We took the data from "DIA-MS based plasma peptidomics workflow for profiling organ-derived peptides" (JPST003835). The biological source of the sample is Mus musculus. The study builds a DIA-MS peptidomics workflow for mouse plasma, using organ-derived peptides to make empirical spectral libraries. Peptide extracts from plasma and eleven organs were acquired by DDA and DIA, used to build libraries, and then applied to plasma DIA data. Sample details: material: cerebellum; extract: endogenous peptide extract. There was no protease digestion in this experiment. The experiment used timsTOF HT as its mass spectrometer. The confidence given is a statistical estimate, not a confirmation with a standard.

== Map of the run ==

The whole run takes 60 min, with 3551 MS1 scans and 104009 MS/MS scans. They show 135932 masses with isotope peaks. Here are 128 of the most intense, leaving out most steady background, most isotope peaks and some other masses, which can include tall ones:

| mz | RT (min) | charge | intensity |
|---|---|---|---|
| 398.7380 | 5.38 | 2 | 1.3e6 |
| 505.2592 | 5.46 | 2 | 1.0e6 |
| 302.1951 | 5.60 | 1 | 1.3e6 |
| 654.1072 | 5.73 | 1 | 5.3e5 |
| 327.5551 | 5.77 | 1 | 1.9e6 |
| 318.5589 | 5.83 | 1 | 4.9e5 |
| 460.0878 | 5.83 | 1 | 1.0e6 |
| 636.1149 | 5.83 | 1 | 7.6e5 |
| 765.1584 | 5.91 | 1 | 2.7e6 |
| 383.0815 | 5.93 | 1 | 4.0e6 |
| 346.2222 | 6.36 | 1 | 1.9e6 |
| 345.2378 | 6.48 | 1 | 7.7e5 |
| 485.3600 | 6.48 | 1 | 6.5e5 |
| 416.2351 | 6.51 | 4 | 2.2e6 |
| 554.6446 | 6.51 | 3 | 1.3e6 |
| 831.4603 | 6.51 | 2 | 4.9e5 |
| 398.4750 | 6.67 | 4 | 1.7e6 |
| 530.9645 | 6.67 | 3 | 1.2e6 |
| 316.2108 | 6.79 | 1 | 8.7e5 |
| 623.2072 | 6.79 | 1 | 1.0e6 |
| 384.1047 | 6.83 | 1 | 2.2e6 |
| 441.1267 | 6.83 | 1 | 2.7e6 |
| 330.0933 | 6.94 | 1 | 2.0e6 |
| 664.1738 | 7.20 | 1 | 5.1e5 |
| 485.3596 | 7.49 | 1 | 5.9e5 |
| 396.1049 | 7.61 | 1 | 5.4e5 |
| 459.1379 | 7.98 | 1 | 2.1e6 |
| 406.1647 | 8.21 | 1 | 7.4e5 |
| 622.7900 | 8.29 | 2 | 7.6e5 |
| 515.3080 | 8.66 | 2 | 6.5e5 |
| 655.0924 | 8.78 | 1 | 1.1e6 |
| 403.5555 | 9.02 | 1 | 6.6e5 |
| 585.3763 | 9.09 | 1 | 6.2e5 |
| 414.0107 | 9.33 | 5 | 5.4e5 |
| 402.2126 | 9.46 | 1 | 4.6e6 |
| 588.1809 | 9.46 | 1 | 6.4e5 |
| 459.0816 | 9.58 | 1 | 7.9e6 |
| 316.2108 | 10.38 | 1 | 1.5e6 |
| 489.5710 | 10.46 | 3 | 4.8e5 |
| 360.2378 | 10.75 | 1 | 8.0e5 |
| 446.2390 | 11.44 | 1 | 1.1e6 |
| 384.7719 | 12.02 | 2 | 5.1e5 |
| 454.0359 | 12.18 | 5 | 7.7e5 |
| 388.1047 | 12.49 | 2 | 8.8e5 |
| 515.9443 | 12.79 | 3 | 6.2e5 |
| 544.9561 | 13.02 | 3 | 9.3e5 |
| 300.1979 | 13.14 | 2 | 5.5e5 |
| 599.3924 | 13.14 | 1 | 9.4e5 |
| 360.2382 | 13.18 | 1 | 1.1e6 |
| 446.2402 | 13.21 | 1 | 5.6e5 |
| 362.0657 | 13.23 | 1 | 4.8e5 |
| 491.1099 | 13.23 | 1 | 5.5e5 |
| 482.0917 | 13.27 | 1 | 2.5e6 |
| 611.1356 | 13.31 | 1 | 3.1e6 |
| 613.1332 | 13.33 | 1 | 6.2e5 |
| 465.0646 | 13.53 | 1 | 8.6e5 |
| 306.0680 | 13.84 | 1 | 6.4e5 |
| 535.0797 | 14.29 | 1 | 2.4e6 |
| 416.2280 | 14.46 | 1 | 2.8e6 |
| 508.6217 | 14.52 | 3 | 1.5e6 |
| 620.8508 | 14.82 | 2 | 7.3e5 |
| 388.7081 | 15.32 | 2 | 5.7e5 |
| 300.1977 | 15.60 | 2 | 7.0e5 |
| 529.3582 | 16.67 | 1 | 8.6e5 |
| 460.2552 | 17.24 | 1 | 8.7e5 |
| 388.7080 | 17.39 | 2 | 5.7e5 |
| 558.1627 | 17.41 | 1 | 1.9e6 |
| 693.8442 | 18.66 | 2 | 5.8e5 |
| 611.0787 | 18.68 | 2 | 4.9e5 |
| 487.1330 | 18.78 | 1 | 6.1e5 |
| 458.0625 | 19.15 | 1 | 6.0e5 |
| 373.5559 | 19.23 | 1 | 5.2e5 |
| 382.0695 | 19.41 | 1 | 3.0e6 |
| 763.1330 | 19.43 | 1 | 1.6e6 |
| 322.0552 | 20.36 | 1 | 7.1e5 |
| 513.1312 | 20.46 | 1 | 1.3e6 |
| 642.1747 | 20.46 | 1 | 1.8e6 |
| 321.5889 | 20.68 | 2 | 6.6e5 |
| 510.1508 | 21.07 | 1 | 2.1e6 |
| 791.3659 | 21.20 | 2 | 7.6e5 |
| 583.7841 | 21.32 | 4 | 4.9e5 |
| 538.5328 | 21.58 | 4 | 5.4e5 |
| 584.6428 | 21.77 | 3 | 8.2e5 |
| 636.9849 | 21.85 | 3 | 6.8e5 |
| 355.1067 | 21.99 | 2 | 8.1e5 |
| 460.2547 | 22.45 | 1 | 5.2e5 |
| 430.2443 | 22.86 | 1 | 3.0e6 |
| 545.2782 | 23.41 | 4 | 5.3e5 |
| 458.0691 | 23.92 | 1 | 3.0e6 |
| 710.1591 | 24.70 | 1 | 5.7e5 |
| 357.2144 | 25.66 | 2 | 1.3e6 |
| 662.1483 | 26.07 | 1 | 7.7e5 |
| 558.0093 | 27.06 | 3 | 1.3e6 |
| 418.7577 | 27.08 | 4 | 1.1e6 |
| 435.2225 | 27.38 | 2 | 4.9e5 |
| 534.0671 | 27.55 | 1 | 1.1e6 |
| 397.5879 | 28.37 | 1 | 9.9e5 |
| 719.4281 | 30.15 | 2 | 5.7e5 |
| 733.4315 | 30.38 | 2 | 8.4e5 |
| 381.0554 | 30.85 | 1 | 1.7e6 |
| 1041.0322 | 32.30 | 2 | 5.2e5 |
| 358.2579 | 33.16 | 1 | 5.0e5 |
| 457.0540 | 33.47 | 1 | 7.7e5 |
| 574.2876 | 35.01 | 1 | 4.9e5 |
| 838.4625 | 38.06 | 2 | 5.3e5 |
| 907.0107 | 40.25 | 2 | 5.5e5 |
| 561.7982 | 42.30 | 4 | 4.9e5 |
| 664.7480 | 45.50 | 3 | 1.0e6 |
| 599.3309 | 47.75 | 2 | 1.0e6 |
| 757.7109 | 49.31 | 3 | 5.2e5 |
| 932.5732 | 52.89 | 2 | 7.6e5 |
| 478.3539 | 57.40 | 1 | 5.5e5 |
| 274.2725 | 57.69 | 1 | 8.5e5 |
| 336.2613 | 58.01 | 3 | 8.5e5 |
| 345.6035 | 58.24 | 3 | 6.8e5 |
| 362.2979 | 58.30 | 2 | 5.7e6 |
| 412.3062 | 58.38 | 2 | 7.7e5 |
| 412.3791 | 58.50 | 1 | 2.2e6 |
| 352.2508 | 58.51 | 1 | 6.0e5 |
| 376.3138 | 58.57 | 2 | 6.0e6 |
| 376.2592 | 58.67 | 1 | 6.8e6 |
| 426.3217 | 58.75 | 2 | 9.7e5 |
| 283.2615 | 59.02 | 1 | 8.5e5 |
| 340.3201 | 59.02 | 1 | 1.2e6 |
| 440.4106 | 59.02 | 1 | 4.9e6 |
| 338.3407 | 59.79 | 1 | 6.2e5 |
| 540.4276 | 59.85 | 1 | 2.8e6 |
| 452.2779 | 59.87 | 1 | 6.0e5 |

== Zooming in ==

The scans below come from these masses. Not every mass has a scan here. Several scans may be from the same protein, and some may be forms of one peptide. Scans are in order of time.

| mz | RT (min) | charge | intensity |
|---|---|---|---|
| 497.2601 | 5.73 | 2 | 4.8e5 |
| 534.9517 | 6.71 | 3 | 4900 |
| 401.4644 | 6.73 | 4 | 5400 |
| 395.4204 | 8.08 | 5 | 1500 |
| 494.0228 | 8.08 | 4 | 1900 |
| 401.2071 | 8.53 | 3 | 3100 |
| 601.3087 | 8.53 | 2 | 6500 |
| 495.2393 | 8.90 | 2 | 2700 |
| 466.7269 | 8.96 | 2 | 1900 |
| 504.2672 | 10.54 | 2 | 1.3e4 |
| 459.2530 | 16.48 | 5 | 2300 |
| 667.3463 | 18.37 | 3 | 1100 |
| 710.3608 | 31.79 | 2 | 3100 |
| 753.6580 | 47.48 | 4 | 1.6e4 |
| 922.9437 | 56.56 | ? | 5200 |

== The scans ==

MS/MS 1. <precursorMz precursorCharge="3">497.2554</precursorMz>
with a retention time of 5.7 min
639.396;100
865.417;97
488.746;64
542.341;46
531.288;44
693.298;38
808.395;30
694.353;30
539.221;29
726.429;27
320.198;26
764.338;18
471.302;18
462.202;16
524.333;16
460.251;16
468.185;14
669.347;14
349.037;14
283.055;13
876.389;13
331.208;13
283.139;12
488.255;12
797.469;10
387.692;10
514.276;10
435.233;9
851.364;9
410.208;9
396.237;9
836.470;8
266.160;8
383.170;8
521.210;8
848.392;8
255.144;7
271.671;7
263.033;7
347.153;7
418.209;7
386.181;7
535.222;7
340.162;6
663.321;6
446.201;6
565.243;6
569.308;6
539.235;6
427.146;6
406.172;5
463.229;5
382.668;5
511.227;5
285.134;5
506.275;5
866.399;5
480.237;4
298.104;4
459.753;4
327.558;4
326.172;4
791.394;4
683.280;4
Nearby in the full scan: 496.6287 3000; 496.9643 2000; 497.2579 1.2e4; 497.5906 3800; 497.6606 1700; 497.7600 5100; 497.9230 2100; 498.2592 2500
Possible identities:
1. GTHGDAPGASPAARKP: 0.99
Assignments:
639.396;100 y6
865.417;97 ?
488.746;64 ?
542.341;46 y5
531.288;44 ?
693.298;38 b8
808.395;30 ?
694.353;30 ?
539.221;29 b6
726.429;27 y7
320.198;26 y6(2+)
764.338;18 b9
471.302;18 y4
462.202;16 ?
524.333;16 internal PAARK
460.251;16 ?
468.185;14 b5
669.347;14 ?
349.037;14 ?
283.055;13 ?
876.389;13 ?
331.208;13 ?
283.139;12 ?
488.255;12 ?
797.469;10 y8
387.692;10 ?
514.276;10 ?
435.233;9 ?
851.364;9 b10
410.208;9 ?
396.237;9 internal PAAR
836.470;8 y9-H2O
266.160;8 ?
383.170;8 ?
521.210;8 b6-H2O
848.392;8 ?
255.144;7 ?
271.671;7 y5(2+)
263.033;7 ?
347.153;7 b8(2+)
418.209;7 ?
386.181;7 ?
535.222;7 ?
340.162;6 ?
663.321;6 ?
446.201;6 ?
565.243;6 ?
569.308;6 y12(2+)
539.235;6 ?
427.146;6 ?
406.172;5 ?
463.229;5 ?
382.668;5 b9(2+)
511.227;5 a6
285.134;5 ?
506.275;5 ?
866.399;5 ?
480.237;4 ?
298.104;4 ?
459.753;4 ?
327.558;4 ?
326.172;4 ?
791.394;4 ?
683.280;4 ?

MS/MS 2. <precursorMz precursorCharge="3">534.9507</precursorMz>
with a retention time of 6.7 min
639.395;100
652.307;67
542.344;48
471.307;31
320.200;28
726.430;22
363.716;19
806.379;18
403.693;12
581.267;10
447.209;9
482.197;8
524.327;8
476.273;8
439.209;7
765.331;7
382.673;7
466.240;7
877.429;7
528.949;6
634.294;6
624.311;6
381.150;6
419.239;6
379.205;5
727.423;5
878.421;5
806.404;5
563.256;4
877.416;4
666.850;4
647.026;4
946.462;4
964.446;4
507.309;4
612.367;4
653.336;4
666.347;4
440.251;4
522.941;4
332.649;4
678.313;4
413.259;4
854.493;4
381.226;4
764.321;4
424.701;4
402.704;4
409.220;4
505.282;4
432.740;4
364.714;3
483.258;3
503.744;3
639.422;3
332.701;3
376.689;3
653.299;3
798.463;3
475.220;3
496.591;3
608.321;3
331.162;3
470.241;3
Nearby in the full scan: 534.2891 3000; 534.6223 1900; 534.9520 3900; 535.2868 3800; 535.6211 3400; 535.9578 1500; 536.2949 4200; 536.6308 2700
Compared with scan 1, the neutral mass is about 113.09 Da heavier. The peaks in common include that scan's y4, y5, y6, y6(2+) and y7. Shifted by that mass, divided by the ion's charge: that scan's b5 to 581.267 (b6 here), b6 to 652.307 (b7 here), b8 to 806.379 (b9 here), b8(2+) to 403.693 (b9(2+) here), b9 to 877.416 (b10 here).
Possible identities:
1. LGTHGDAPGASPAARKP: 0.99
Assignments:
639.395;100 y6
652.307;67 b7
542.344;48 y5
471.307;31 y4
320.200;28 y6(2+)
726.430;22 y7
363.716;19 y7(2+)
806.379;18 b9
403.693;12 b9(2+)
581.267;10 b6
447.209;9 ?
482.197;8 ?
524.327;8 internal PAARK
476.273;8 y10(2+)
439.209;7 b10(2+)
765.331;7 ?
382.673;7 ?
466.240;7 b5
877.429;7 ?
528.949;6 precursor-H2O(3+)
634.294;6 b7-H2O
624.311;6 a7
381.150;6 internal HGDA
419.239;6 y9-NH3(2+)
379.205;5 ?
727.423;5 ?
878.421;5 ?
806.404;5 ?
563.256;4 b6-H2O
877.416;4 b10
666.850;4 y14(2+)+i
647.026;4 ?
946.462;4 ?
964.446;4 b11
507.309;4 ?
612.367;4 ?
653.336;4 ?
666.347;4 y14(2+)
440.251;4 ?
522.941;4 ?
332.649;4 ?
678.313;4 ?
413.259;4 ?
854.493;4 y9
381.226;4 a4
764.321;4 ?
424.701;4 ?
402.704;4 ?
409.220;4 b4
505.282;4 ?
432.740;4 ?
364.714;3 ?
483.258;3 ?
503.744;3 ?
639.422;3 ?
332.701;3 ?
376.689;3 ?
653.299;3 ?
798.463;3 ?
475.220;3 ?
496.591;3 ?
608.321;3 ?
331.162;3 ?
470.241;3 ?

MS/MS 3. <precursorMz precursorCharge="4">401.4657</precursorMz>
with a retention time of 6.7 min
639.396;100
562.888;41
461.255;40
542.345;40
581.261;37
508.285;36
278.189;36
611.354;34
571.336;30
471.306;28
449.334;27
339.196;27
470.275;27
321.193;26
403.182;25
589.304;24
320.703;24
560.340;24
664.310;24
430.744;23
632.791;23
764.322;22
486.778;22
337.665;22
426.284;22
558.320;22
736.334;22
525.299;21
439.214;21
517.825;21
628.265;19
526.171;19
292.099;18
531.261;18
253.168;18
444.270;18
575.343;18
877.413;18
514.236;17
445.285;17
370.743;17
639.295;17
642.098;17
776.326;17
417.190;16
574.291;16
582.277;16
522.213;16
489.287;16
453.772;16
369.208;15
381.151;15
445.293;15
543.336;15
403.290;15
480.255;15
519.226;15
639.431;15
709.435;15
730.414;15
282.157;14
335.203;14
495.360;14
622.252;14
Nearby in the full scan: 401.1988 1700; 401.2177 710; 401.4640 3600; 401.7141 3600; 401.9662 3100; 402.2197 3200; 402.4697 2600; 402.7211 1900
Same neutral mass as scan 2, at another charge and at about the same time. Shared peaks include scan 2's b6, b10, b10(2+), y4, y5 and y6.
Possible identities:
1. LGTHGDAPGASPAARKP: 0.90
Assignments:
639.396;100 y6
562.888;41 ?
461.255;40 ?
542.345;40 y5
581.261;37 b6
508.285;36 ?
278.189;36 ?
611.354;34 ?
571.336;30 ?
471.306;28 y4
449.334;27 ?
339.196;27 ?
470.275;27 ?
321.193;26 ?
403.182;25 ?
589.304;24 y13-NH3(2+)
320.703;24 ?
560.340;24 ?
664.310;24 ?
430.744;23 ?
632.791;23 ?
764.322;22 ?
486.778;22 ?
337.665;22 ?
426.284;22 ?
558.320;22 ?
736.334;22 ?
525.299;21 ?
439.214;21 b10(2+)
517.825;21 ?
628.265;19 ?
526.171;19 ?
292.099;18 ?
531.261;18 b12(2+)
253.168;18 ?
444.270;18 ?
575.343;18 ?
877.413;18 b10
514.236;17 ?
445.285;17 ?
370.743;17 ?
639.295;17 ?
642.098;17 ?
776.326;17 ?
417.190;16 ?
574.291;16 ?
582.277;16 ?
522.213;16 ?
489.287;16 ?
453.772;16 ?
369.208;15 ?
381.151;15 ?
445.293;15 ?
543.336;15 ?
403.290;15 ?
480.255;15 ?
519.226;15 ?
639.431;15 ?
709.435;15 ?
730.414;15 ?
282.157;14 ?
335.203;14 ?
495.360;14 ?
622.252;14 ?

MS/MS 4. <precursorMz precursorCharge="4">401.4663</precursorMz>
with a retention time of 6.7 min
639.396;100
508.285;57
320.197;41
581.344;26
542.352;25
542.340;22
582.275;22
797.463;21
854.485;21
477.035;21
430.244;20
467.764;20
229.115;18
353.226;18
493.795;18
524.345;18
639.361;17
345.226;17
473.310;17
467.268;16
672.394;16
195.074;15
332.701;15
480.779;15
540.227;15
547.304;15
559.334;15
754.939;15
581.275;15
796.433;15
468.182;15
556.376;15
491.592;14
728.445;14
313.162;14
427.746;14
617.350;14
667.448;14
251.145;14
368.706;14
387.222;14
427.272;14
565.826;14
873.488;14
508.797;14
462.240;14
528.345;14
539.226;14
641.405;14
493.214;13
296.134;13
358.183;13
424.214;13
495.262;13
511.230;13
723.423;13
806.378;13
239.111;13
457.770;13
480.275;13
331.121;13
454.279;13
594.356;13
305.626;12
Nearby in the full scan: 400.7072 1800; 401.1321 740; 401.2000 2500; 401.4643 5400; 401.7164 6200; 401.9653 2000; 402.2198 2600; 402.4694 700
Same precursor as scan 3 and at about the same time. Shared peaks include that scan's b6, y5 and y6.
Possible identities:
1. LGTHGDAPGASPAARKP: 0.90
Assignments:
639.396;100 y6
508.285;57 ?
320.197;41 y6(2+)
581.344;26 ?
542.352;25 ?
542.340;22 y5
582.275;22 ?
797.463;21 y8
854.485;21 y9
477.035;21 ?
430.244;20 ?
467.764;20 y10-NH3(2+)
229.115;18 ?
353.226;18 ?
493.795;18 ?
524.345;18 ?
639.361;17 ?
345.226;17 ?
473.310;17 ?
467.268;16 y10-H2O(2+)
672.394;16 ?
195.074;15 ?
332.701;15 ?
480.779;15 ?
540.227;15 ?
547.304;15 ?
559.334;15 ?
754.939;15 ?
581.275;15 b6
796.433;15 ?
468.182;15 ?
556.376;15 ?
491.592;14 ?
728.445;14 ?
313.162;14 ?
427.746;14 y9(2+)
617.350;14 ?
667.448;14 ?
251.145;14 ?
368.706;14 ?
387.222;14 ?
427.272;14 ?
565.826;14 ?
873.488;14 ?
508.797;14 ?
462.240;14 ?
528.345;14 ?
539.226;14 ?
641.405;14 ?
493.214;13 ?
296.134;13 internal GTH
358.183;13 ?
424.214;13 ?
495.262;13 ?
511.230;13 ?
723.423;13 ?
806.378;13 b9
239.111;13 ?
457.770;13 ?
480.275;13 ?
331.121;13 ?
454.279;13 y4-NH3
594.356;13 ?
305.626;12 ?

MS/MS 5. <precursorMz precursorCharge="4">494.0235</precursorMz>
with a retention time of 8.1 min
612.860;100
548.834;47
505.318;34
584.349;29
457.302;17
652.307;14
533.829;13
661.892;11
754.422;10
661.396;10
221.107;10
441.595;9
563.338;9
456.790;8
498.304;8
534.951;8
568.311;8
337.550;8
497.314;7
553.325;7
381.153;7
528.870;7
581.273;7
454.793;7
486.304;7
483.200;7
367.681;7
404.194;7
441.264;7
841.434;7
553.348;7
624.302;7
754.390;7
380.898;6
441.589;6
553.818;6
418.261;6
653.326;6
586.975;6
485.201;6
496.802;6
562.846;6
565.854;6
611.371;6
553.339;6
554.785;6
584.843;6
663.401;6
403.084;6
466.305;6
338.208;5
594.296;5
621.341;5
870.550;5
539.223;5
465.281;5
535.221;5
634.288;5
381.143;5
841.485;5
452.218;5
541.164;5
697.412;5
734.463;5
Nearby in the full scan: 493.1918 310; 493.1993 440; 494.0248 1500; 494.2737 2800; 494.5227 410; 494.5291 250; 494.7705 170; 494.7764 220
Relative to scan 4, the neutral mass is about 370.23 Da heavier. The peaks in common include that scan's b6. Moved by the same mass, divided by the ion's charge: that scan's y6(2+) to 505.318 (y9(2+) here), y9(2+) to 612.860 (y12(2+) here).
Possible identities:
1. LGTHGDAPGASPAARKPLRT: 0.90
Assignments:
612.860;100 y12(2+)
548.834;47 y10(2+)
505.318;34 y9(2+)
584.349;29 y11(2+)
457.302;17 ?
652.307;14 b7
533.829;13 ?
661.892;11 y13(2+)+i
754.422;10 y15(2+)
661.396;10 y13(2+)
221.107;10 ?
441.595;9 y13(3+)+i
563.338;9 ?
456.790;8 y8(2+)
498.304;8 ?
534.951;8 ?
568.311;8 ?
337.550;8 ?
497.314;7 ?
553.325;7 ?
381.153;7 internal HGDA
528.870;7 ?
581.273;7 b6
454.793;7 ?
486.304;7 y4
483.200;7 ?
367.681;7 ?
404.194;7 ?
441.264;7 y13(3+)
841.434;7 ?
553.348;7 ?
624.302;7 ?
754.390;7 ?
380.898;6 ?
441.589;6 ?
553.818;6 ?
418.261;6 ?
653.326;6 ?
586.975;6 ?
485.201;6 ?
496.802;6 y9-NH3(2+)
562.846;6 ?
565.854;6 ?
611.371;6 ?
553.339;6 ?
554.785;6 ?
584.843;6 ?
663.401;6 ?
403.084;6 ?
466.305;6 ?
338.208;5 ?
594.296;5 ?
621.341;5 ?
870.550;5 ?
539.223;5 ?
465.281;5 ?
535.221;5 ?
634.288;5 b7-H2O
381.143;5 ?
841.485;5 ?
452.218;5 ?
541.164;5 ?
697.412;5 ?
734.463;5 ?

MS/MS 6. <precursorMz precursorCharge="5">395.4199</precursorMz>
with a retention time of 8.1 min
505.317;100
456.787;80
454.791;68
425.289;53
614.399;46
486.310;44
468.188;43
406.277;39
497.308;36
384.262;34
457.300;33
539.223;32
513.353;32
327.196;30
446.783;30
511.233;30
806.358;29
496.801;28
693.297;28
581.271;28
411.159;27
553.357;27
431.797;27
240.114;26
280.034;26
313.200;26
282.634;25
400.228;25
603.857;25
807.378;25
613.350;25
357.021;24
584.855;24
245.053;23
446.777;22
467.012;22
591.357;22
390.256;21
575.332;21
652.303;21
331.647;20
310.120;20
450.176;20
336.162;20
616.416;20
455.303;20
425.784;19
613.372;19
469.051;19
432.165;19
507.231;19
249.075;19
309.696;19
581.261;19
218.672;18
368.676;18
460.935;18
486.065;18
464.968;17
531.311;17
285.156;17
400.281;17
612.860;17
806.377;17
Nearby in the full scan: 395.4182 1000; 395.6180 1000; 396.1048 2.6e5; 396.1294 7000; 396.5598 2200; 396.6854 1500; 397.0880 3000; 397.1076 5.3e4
The same neutral mass as scan 5, at another charge and at about the same time. Recurring here: that scan's b6, b7, y4, y8(2+), y9(2+) and y12(2+).
Possible identities:
1. LGTHGDAPGASPAARKPLRT: 0.90
Assignments:
505.317;100 y9(2+)
456.787;80 y8(2+)
454.791;68 ?
425.289;53 ?
614.399;46 y5
486.310;44 y4
468.188;43 ?
406.277;39 ?
497.308;36 ?
384.262;34 ?
457.300;33 ?
539.223;32 ?
513.353;32 ?
327.196;30 ?
446.783;30 ?
511.233;30 ?
806.358;29 ?
496.801;28 y9-NH3(2+)
693.297;28 ?
581.271;28 b6
411.159;27 internal THGD
553.357;27 ?
431.797;27 ?
240.114;26 ?
280.034;26 ?
313.200;26 ?
282.634;25 ?
400.228;25 ?
603.857;25 y12-H2O(2+)
807.378;25 ?
613.350;25 ?
357.021;24 ?
584.855;24 ?
245.053;23 ?
446.777;22 ?
467.012;22 ?
591.357;22 ?
390.256;21 ?
575.332;21 ?
652.303;21 b7
331.647;20 ?
310.120;20 ?
450.176;20 ?
336.162;20 ?
616.416;20 ?
455.303;20 ?
425.784;19 ?
613.372;19 ?
469.051;19 ?
432.165;19 ?
507.231;19 ?
249.075;19 ?
309.696;19 ?
581.261;19 ?
218.672;18 ?
368.676;18 ?
460.935;18 ?
486.065;18 ?
464.968;17 ?
531.311;17 ?
285.156;17 ?
400.281;17 ?
612.860;17 y12(2+)
806.377;17 b9

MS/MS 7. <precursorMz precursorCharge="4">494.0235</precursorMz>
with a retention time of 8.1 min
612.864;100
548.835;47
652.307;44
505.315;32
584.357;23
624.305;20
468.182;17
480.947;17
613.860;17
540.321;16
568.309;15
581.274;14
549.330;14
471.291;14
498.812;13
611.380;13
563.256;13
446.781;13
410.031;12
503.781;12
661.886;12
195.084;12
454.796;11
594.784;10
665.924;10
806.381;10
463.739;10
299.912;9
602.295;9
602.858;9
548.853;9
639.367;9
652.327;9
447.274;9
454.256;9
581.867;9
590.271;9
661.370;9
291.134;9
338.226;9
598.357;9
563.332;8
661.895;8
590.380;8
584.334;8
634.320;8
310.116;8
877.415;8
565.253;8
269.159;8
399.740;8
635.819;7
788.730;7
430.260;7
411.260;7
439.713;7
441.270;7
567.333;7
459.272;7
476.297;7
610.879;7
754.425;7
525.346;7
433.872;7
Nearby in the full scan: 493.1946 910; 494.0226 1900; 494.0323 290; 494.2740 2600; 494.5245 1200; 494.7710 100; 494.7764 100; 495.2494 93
Same precursor as scan 5 and at about the same time. Shared peaks include scan 5's b6, b7, y9(2+), y10(2+), y11(2+), y12(2+), y13(3+) and y15(2+).
Possible identities:
1. LGTHGDAPGASPAARKPLRT: 0.90
Assignments:
612.864;100 y12(2+)
548.835;47 y10(2+)
652.307;44 b7
505.315;32 y9(2+)
584.357;23 y11(2+)
624.305;20 ?
468.182;17 ?
480.947;17 ?
613.860;17 ?
540.321;16 y10-NH3(2+)
568.309;15 ?
581.274;14 b6
549.330;14 ?
471.291;14 ?
498.812;13 ?
611.380;13 ?
563.256;13 b6-H2O
446.781;13 ?
410.031;12 ?
503.781;12 ?
661.886;12 ?
195.084;12 ?
454.796;11 ?
594.784;10 ?
665.924;10 ?
806.381;10 b9
463.739;10 ?
299.912;9 ?
602.295;9 b14(2+)
602.858;9 ?
548.853;9 ?
639.367;9 ?
652.327;9 ?
447.274;9 ?
454.256;9 ?
581.867;9 ?
590.271;9 ?
661.370;9 ?
291.134;9 b6(2+)
338.226;9 ?
598.357;9 ?
563.332;8 ?
661.895;8 ?
590.380;8 ?
584.334;8 ?
634.320;8 ?
310.116;8 internal HGD
877.415;8 b10
565.253;8 ?
269.159;8 ?
399.740;8 ?
635.819;7 ?
788.730;7 ?
430.260;7 ?
411.260;7 ?
439.713;7 ?
441.270;7 y13(3+)
567.333;7 ?
459.272;7 ?
476.297;7 ?
610.879;7 ?
754.425;7 y15(2+)
525.346;7 ?
433.872;7 ?

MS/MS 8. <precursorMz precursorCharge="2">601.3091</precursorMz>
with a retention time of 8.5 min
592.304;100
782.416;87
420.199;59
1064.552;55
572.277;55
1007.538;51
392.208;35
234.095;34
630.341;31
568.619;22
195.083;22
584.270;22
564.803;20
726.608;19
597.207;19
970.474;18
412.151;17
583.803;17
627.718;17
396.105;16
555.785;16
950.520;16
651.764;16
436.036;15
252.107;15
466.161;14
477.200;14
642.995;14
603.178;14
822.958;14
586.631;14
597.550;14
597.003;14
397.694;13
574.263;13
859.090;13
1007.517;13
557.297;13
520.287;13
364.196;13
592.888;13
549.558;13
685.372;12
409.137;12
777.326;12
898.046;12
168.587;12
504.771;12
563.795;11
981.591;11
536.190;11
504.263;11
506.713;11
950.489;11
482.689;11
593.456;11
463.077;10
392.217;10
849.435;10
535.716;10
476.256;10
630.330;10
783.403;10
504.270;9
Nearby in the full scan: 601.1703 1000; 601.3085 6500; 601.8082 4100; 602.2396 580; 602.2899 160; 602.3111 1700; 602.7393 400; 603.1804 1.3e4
Possible identities:
1. HGGPAPLPQDRG: 0.99
Assignments:
592.304;100 precursor-H2O(2+)
782.416;87 y7
420.199;59 b5
1064.552;55 y11
572.277;55 y5
1007.538;51 ?
392.208;35 a5
234.095;34 b3-H2O
630.341;31 b7
568.619;22 ?
195.083;22 ?
584.270;22 ?
564.803;20 ?
726.608;19 ?
597.207;19 ?
970.474;18 b10
412.151;17 ?
583.803;17 ?
627.718;17 ?
396.105;16 ?
555.785;16 ?
950.520;16 y9
651.764;16 ?
436.036;15 ?
252.107;15 b3
466.161;14 ?
477.200;14 ?
642.995;14 ?
603.178;14 ?
822.958;14 ?
586.631;14 ?
597.550;14 ?
597.003;14 ?
397.694;13 ?
574.263;13 ?
859.090;13 ?
1007.517;13 y10
557.297;13 ?
520.287;13 ?
364.196;13 b8(2+)
592.888;13 ?
549.558;13 ?
685.372;12 y6
409.137;12 ?
777.326;12 ?
898.046;12 ?
168.587;12 ?
504.771;12 y10(2+)+i
563.795;11 b11(2+)
981.591;11 ?
536.190;11 ?
504.263;11 ?
506.713;11 ?
950.489;11 ?
482.689;11 ?
593.456;11 ?
463.077;10 ?
392.217;10 ?
849.435;10 ?
535.716;10 ?
476.256;10 ?
630.330;10 ?
783.403;10 ?
504.270;9 y10(2+)

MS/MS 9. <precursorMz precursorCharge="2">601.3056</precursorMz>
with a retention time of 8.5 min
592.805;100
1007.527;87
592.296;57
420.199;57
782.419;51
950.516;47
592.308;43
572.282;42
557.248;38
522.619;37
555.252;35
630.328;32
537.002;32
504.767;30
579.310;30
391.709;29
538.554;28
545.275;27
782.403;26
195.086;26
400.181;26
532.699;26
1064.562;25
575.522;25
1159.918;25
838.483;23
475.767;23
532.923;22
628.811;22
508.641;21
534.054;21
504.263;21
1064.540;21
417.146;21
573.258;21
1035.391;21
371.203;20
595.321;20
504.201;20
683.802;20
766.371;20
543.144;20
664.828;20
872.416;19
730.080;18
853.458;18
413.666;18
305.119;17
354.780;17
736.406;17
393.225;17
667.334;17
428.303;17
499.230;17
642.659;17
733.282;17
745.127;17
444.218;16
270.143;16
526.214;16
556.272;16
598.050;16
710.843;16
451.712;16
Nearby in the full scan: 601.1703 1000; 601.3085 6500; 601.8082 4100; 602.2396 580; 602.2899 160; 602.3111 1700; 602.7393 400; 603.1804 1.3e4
Same precursor as scan 8 and at about the same time. Shared peaks include that scan's b5, b7, y5, y7, y9, y10, y10(2+) and y11.
Possible identities:
1. HGGPAPLPQDRG: 0.99
Assignments:
592.805;100 precursor-NH3(2+)
1007.527;87 y10
592.296;57 precursor-H2O(2+)
420.199;57 b5
782.419;51 y7
950.516;47 y9
592.308;43 ?
572.282;42 y5
557.248;38 ?
522.619;37 ?
555.252;35 y5-NH3
630.328;32 b7
537.002;32 ?
504.767;30 ?
579.310;30 ?
391.709;29 y7(2+)
538.554;28 ?
545.275;27 ?
782.403;26 ?
195.086;26 b2
400.181;26 ?
532.699;26 ?
1064.562;25 ?
575.522;25 ?
1159.918;25 ?
838.483;23 ?
475.767;23 ?
532.923;22 ?
628.811;22 ?
508.641;21 ?
534.054;21 ?
504.263;21 y10(2+)
1064.540;21 y11
417.146;21 ?
573.258;21 ?
1035.391;21 ?
371.203;20 ?
595.321;20 ?
504.201;20 ?
683.802;20 ?
766.371;20 ?
543.144;20 ?
664.828;20 ?
872.416;19 ?
730.080;18 ?
853.458;18 y8
413.666;18 ?
305.119;17 ?
354.780;17 ?
736.406;17 ?
393.225;17 ?
667.334;17 ?
428.303;17 ?
499.230;17 ?
642.659;17 ?
733.282;17 ?
745.127;17 ?
444.218;16 ?
270.143;16 ?
526.214;16 ?
556.272;16 ?
598.050;16 ?
710.843;16 ?
451.712;16 ?

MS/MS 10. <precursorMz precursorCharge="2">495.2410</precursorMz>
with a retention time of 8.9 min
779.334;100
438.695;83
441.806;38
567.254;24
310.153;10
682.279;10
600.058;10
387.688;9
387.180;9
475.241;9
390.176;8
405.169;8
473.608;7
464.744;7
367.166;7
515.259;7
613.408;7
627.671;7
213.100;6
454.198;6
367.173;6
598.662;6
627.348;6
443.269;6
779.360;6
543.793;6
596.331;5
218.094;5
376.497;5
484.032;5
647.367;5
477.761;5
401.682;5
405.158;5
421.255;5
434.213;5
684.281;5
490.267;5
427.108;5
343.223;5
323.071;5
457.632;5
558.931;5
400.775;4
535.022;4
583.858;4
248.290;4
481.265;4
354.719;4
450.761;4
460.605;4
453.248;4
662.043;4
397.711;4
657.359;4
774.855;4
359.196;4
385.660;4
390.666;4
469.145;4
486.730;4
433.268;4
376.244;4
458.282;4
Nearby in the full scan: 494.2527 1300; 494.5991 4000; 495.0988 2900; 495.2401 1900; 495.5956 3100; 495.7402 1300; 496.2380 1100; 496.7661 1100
Possible identities:
1. LPPDAEGPHG: 0.98
Assignments:
779.334;100 y8
438.695;83 y9(2+)
441.806;38 ?
567.254;24 y6
310.153;10 y3
682.279;10 y7
600.058;10 ?
387.688;9 ?
387.180;9 ?
475.241;9 ?
390.176;8 y8(2+)
405.169;8 ?
473.608;7 ?
464.744;7 ?
367.166;7 ?
515.259;7 ?
613.408;7 ?
627.671;7 ?
213.100;6 y2
454.198;6 ?
367.173;6 y4
598.662;6 ?
627.348;6 ?
443.269;6 ?
779.360;6 ?
543.793;6 ?
596.331;5 ?
218.094;5 ?
376.497;5 ?
484.032;5 ?
647.367;5 ?
477.761;5 ?
401.682;5 ?
405.158;5 ?
421.255;5 ?
434.213;5 ?
684.281;5 ?
490.267;5 ?
427.108;5 ?
343.223;5 ?
323.071;5 ?
457.632;5 ?
558.931;5 ?
400.775;4 ?
535.022;4 ?
583.858;4 ?
248.290;4 ?
481.265;4 ?
354.719;4 ?
450.761;4 ?
460.605;4 ?
453.248;4 ?
662.043;4 ?
397.711;4 ?
657.359;4 ?
774.855;4 ?
359.196;4 ?
385.660;4 ?
390.666;4 ?
469.145;4 ?
486.730;4 precursor-NH3(2+)
433.268;4 ?
376.244;4 ?
458.282;4 ?

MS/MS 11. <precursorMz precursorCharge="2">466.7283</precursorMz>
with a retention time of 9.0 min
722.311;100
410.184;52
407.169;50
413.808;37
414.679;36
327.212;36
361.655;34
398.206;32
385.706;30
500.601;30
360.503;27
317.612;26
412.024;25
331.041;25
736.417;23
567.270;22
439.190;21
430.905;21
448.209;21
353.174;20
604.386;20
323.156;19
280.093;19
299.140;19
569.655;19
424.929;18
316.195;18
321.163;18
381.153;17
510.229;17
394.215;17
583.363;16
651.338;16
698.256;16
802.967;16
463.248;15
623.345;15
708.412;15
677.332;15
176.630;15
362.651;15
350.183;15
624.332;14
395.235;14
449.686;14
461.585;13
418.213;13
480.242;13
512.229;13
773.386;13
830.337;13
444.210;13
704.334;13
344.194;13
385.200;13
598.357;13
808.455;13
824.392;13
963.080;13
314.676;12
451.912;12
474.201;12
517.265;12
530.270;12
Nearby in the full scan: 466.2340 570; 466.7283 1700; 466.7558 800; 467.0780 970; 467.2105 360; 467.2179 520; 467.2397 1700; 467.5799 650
Compared with scan 10, this peptide measures about 57.03 Da lighter. Shifted by that mass, divided by the ion's charge: scan 10's y6 to 510.229 (y5 here), y8 to 722.311 (y7 here), y8(2+) to 361.655 (y7(2+) here), y9(2+) to 410.184 (y8(2+) here).
Possible identities:
1. LPPDAEGPH: 0.80
Assignments:
722.311;100 y7
410.184;52 y8(2+)
407.169;50 ?
413.808;37 ?
414.679;36 ?
327.212;36 ?
361.655;34 y7(2+)
398.206;32 ?
385.706;30 ?
500.601;30 ?
360.503;27 ?
317.612;26 ?
412.024;25 ?
331.041;25 ?
736.417;23 ?
567.270;22 ?
439.190;21 y4
430.905;21 ?
448.209;21 ?
353.174;20 ?
604.386;20 ?
323.156;19 ?
280.093;19 ?
299.140;19 ?
569.655;19 ?
424.929;18 ?
316.195;18 ?
321.163;18 ?
381.153;17 ?
510.229;17 y5
394.215;17 ?
583.363;16 ?
651.338;16 ?
698.256;16 ?
802.967;16 ?
463.248;15 ?
623.345;15 ?
708.412;15 ?
677.332;15 ?
176.630;15 ?
362.651;15 ?
350.183;15 ?
624.332;14 ?
395.235;14 ?
449.686;14 ?
461.585;13 ?
418.213;13 ?
480.242;13 ?
512.229;13 ?
773.386;13 ?
830.337;13 ?
444.210;13 ?
704.334;13 ?
344.194;13 ?
385.200;13 ?
598.357;13 ?
808.455;13 ?
824.392;13 ?
963.080;13 ?
314.676;12 ?
451.912;12 ?
474.201;12 ?
517.265;12 ?
530.270;12 ?

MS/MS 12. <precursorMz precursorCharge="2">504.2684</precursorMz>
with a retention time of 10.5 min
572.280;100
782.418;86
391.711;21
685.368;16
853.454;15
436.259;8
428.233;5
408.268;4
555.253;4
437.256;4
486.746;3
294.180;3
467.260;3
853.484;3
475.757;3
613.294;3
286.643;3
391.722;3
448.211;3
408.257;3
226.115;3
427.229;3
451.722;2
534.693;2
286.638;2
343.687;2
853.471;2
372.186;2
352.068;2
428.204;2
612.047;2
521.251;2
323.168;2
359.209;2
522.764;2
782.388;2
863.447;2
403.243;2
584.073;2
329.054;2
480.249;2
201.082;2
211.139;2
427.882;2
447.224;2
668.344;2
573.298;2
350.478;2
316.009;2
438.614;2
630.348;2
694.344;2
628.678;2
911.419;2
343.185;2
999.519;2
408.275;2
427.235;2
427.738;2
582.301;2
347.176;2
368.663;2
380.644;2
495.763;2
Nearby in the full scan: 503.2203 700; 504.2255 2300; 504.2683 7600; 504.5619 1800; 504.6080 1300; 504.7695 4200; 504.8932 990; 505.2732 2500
Compared with scan 9, the neutral mass is about 194.07 Da lighter. The peaks in common include scan 9's y5, y7, y7(2+) and y8. Moved by the same mass: that scan's b7 to 436.259 (b5 here).
Possible identities:
1. GPAPLPQDRG: 0.99
Assignments:
572.280;100 y5
782.418;86 y7
391.711;21 y7(2+)
685.368;16 y6
853.454;15 y8
436.259;8 b5
428.233;5 ?
408.268;4 ?
555.253;4 y5-NH3
437.256;4 ?
486.746;3 ?
294.180;3 ?
467.260;3 ?
853.484;3 ?
475.757;3 y9(2+)
613.294;3 ?
286.643;3 y5(2+)
391.722;3 ?
448.211;3 ?
408.257;3 ?
226.115;3 b3
427.229;3 y8(2+)
451.722;2 ?
534.693;2 ?
286.638;2 ?
343.687;2 ?
853.471;2 ?
372.186;2 ?
352.068;2 ?
428.204;2 ?
612.047;2 ?
521.251;2 ?
323.168;2 b4
359.209;2 ?
522.764;2 ?
782.388;2 ?
863.447;2 ?
403.243;2 ?
584.073;2 ?
329.054;2 ?
480.249;2 ?
201.082;2 ?
211.139;2 ?
427.882;2 ?
447.224;2 ?
668.344;2 y6-NH3
573.298;2 ?
350.478;2 ?
316.009;2 ?
438.614;2 ?
630.348;2 ?
694.344;2 ?
628.678;2 ?
911.419;2 ?
343.185;2 y6(2+)
999.519;2 ?
408.275;2 ?
427.235;2 ?
427.738;2 ?
582.301;2 ?
347.176;2 ?
368.663;2 ?
380.644;2 ?
495.763;2 ?

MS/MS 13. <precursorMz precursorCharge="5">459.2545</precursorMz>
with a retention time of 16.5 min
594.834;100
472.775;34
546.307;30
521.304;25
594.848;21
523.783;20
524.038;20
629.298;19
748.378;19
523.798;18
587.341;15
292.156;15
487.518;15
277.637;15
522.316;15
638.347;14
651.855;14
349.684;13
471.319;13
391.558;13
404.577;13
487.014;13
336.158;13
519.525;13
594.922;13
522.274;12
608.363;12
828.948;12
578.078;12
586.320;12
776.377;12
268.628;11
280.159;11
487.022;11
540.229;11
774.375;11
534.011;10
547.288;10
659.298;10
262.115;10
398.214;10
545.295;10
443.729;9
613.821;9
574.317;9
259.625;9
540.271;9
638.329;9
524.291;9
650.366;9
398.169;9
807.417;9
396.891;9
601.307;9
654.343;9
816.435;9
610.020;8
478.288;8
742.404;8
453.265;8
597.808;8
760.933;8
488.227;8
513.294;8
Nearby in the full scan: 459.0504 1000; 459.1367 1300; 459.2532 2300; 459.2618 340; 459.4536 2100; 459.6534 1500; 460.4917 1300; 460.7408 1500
Possible identities:
1. SLPRGSSSGFKPFKSGPPRRF: 0.90
Assignments:
594.834;100 y10(2+)
472.775;34 y8(2+)
546.307;30 y9(2+)
521.304;25 ?
594.848;21 ?
523.783;20 ?
524.038;20 ?
629.298;19 ?
748.378;19 ?
523.798;18 ?
587.341;15 ?
292.156;15 ?
487.518;15 ?
277.637;15 ?
522.316;15 ?
638.347;14 ?
651.855;14 ?
349.684;13 ?
471.319;13 ?
391.558;13 ?
404.577;13 ?
487.014;13 ?
336.158;13 ?
519.525;13 ?
594.922;13 ?
522.274;12 ?
608.363;12 ?
828.948;12 ?
578.078;12 ?
586.320;12 y10-NH3(2+)
776.377;12 ?
268.628;11 ?
280.159;11 ?
487.022;11 ?
540.229;11 ?
774.375;11 ?
534.011;10 ?
547.288;10 ?
659.298;10 ?
262.115;10 ?
398.214;10 internal PRGS
545.295;10 ?
443.729;9 ?
613.821;9 ?
574.317;9 ?
259.625;9 ?
540.271;9 ?
638.329;9 ?
524.291;9 ?
650.366;9 y11-NH3(2+)
398.169;9 ?
807.417;9 ?
396.891;9 y10(3+)
601.307;9 ?
654.343;9 ?
816.435;9 y7
610.020;8 ?
478.288;8 y3
742.404;8 ?
453.265;8 ?
597.808;8 ?
760.933;8 y13(2+)
488.227;8 ?
513.294;8 ?

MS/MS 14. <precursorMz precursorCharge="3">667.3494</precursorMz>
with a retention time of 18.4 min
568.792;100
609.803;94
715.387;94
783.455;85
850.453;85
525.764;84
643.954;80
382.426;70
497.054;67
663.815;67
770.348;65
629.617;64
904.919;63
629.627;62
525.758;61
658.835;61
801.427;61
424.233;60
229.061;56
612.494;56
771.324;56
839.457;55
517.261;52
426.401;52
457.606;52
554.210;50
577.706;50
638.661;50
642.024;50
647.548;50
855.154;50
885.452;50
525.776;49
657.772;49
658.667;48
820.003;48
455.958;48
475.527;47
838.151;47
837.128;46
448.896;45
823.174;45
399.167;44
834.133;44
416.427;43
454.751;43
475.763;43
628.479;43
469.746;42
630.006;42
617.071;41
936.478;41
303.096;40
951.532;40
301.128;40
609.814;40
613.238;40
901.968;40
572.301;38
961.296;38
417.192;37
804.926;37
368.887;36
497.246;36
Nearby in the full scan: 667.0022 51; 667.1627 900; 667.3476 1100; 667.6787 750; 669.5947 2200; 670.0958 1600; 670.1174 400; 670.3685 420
Possible identities:
1. GGWTQRLHGGPAPLPQDRG: 0.30
Assignments:
568.792;100 ?
609.803;94 ?
715.387;94 ?
783.455;85 ?
850.453;85 y16(2+)
525.764;84 b10(2+)
643.954;80 ?
382.426;70 ?
497.054;67 ?
663.815;67 ?
770.348;65 ?
629.617;64 ?
904.919;63 ?
629.627;62 ?
525.758;61 ?
658.835;61 ?
801.427;61 ?
424.233;60 ?
229.061;56 ?
612.494;56 ?
771.324;56 ?
839.457;55 ?
517.261;52 ?
426.401;52 ?
457.606;52 ?
554.210;50 ?
577.706;50 ?
638.661;50 ?
642.024;50 ?
647.548;50 ?
855.154;50 ?
885.452;50 ?
525.776;49 ?
657.772;49 ?
658.667;48 ?
820.003;48 ?
455.958;48 ?
475.527;47 ?
838.151;47 ?
837.128;46 ?
448.896;45 ?
823.174;45 ?
399.167;44 ?
834.133;44 ?
416.427;43 ?
454.751;43 ?
475.763;43 y9(2+)
628.479;43 ?
469.746;42 ?
630.006;42 ?
617.071;41 ?
936.478;41 b8
303.096;40 ?
951.532;40 ?
301.128;40 b3
609.814;40 b12(2+)
613.238;40 ?
901.968;40 ?
572.301;38 ?
961.296;38 ?
417.192;37 ?
804.926;37 ?
368.887;36 ?
497.246;36 b9(2+)

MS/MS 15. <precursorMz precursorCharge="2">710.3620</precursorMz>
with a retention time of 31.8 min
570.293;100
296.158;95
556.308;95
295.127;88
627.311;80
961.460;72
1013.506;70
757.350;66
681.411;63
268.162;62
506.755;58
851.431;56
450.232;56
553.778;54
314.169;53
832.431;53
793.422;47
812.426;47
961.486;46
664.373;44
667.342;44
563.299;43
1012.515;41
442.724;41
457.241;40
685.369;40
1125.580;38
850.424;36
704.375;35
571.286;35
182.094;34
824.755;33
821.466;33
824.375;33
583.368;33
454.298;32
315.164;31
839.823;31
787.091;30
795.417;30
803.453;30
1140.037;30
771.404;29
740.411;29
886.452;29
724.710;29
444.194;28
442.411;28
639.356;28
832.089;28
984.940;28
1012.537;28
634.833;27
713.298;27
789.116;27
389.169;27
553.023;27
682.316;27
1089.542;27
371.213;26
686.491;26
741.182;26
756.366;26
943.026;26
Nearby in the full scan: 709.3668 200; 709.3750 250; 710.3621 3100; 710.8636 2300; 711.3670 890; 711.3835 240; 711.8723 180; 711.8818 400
Possible identities:
1. (+42.01)-ASLQQGEKQLFE: 0.99
Assignments:
570.293;100 b5
296.158;95 b3-H2O
556.308;95 ?
295.127;88 y2
627.311;80 b6
961.460;72 y8-NH3
1013.506;70 ?
757.350;66 ?
681.411;63 ?
268.162;62 ?
506.755;58 b9(2+)
851.431;56 ?
450.232;56 ?
553.778;54 y9(2+)
314.169;53 b3
832.431;53 y7-H2O
793.422;47 y6
812.426;47 ?
961.486;46 ?
664.373;44 y5
667.342;44 ?
563.299;43 b10(2+)
1012.515;41 b9
442.724;41 b8(2+)
457.241;40 internal SLQQ
685.369;40 ?
1125.580;38 b10
850.424;36 y7
704.375;35 ?
571.286;35 ?
182.094;34 ?
824.755;33 ?
821.466;33 ?
824.375;33 ?
583.368;33 ?
454.298;32 ?
315.164;31 internal GEK
839.823;31 ?
787.091;30 ?
795.417;30 ?
803.453;30 ?
1140.037;30 ?
771.404;29 ?
740.411;29 ?
886.452;29 ?
724.710;29 ?
444.194;28 ?
442.411;28 ?
639.356;28 ?
832.089;28 ?
984.940;28 ?
1012.537;28 ?
634.833;27 ?
713.298;27 ?
789.116;27 ?
389.169;27 ?
553.023;27 ?
682.316;27 ?
1089.542;27 y9-NH3
371.213;26 ?
686.491;26 ?
741.182;26 ?
756.366;26 b7
943.026;26 ?

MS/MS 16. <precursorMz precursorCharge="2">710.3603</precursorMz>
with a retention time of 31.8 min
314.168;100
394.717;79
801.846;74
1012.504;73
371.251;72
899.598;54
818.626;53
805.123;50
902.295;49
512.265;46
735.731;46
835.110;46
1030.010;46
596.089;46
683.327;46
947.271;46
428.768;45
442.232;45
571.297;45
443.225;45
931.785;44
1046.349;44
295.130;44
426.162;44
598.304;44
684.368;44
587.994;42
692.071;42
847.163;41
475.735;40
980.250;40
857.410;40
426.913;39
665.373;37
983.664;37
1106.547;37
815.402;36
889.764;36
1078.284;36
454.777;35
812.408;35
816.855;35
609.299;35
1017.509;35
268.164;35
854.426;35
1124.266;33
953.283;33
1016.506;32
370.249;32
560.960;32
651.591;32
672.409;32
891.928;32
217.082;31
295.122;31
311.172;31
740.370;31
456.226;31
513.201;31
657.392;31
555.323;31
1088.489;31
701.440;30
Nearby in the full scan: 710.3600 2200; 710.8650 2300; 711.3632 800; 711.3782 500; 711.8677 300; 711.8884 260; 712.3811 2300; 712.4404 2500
Same precursor as scan 15 and at about the same time. The peaks in common include scan 15's b3, b9 and y2.
Possible identities:
1. (+42.01)-ASLQQGEKQLFE: 0.90
Assignments:
314.168;100 b3
394.717;79 ?
801.846;74 ?
1012.504;73 b9
371.251;72 ?
899.598;54 ?
818.626;53 ?
805.123;50 ?
902.295;49 ?
512.265;46 ?
735.731;46 ?
835.110;46 ?
1030.010;46 ?
596.089;46 ?
683.327;46 ?
947.271;46 ?
428.768;45 ?
442.232;45 b4
571.297;45 ?
443.225;45 ?
931.785;44 ?
1046.349;44 ?
295.130;44 y2
426.162;44 ?
598.304;44 ?
684.368;44 ?
587.994;42 ?
692.071;42 ?
847.163;41 ?
475.735;40 ?
980.250;40 ?
857.410;40 ?
426.913;39 ?
665.373;37 ?
983.664;37 ?
1106.547;37 y9
815.402;36 ?
889.764;36 ?
1078.284;36 ?
454.777;35 ?
812.408;35 ?
816.855;35 ?
609.299;35 b6-H2O
1017.509;35 ?
268.164;35 ?
854.426;35 ?
1124.266;33 ?
953.283;33 ?
1016.506;32 ?
370.249;32 ?
560.960;32 ?
651.591;32 ?
672.409;32 ?
891.928;32 ?
217.082;31 ?
295.122;31 ?
311.172;31 ?
740.370;31 ?
456.226;31 ?
513.201;31 ?
657.392;31 ?
555.323;31 ?
1088.489;31 ?
701.440;30 ?

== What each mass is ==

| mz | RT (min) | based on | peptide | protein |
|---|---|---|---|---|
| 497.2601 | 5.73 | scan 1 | GTHGDAPGASPAARKP | Sorl1 |
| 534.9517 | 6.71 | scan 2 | LGTHGDAPGASPAARKP | Sorl1 |
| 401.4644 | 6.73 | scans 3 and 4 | LGTHGDAPGASPAARKP | Sorl1 |
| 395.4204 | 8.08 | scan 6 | LGTHGDAPGASPAARKPLRT | Sorl1 |
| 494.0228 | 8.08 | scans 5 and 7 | LGTHGDAPGASPAARKPLRT | Sorl1 |
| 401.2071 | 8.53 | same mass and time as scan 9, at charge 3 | HGGPAPLPQDRG | Sorl1 |
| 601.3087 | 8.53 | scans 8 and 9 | HGGPAPLPQDRG | Sorl1 |
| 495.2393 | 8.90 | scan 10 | LPPDAEGPHG | Cbr1 |
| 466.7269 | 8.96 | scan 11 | LPPDAEGPH (uncertain) | Cbr1, if the peptide is right |
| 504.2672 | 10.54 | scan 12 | GPAPLPQDRG | Sorl1 |
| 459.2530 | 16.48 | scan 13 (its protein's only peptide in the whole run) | SLPRGSSSGFKPFKSGPPRRF | Sltm (rests on one peptide) |
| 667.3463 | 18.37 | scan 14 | GGWTQRLHGGPAPLPQDRG (only a guess) | Sorl1, if the peptide is right |
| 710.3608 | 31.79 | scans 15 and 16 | (+42.01)-ASLQQGEKQLFE | Srrm4 |
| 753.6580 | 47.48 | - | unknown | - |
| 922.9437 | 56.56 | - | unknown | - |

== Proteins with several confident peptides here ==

- Scans 1, 2, 3, 4, 5, 6, 7, 8, 9 and 12: 5 peptides of Sortilin-related receptor (Sorl1, O88307). These scans cover residues 36-47 and 60-79 of its 2215 residues. Scan 14 may belong here too.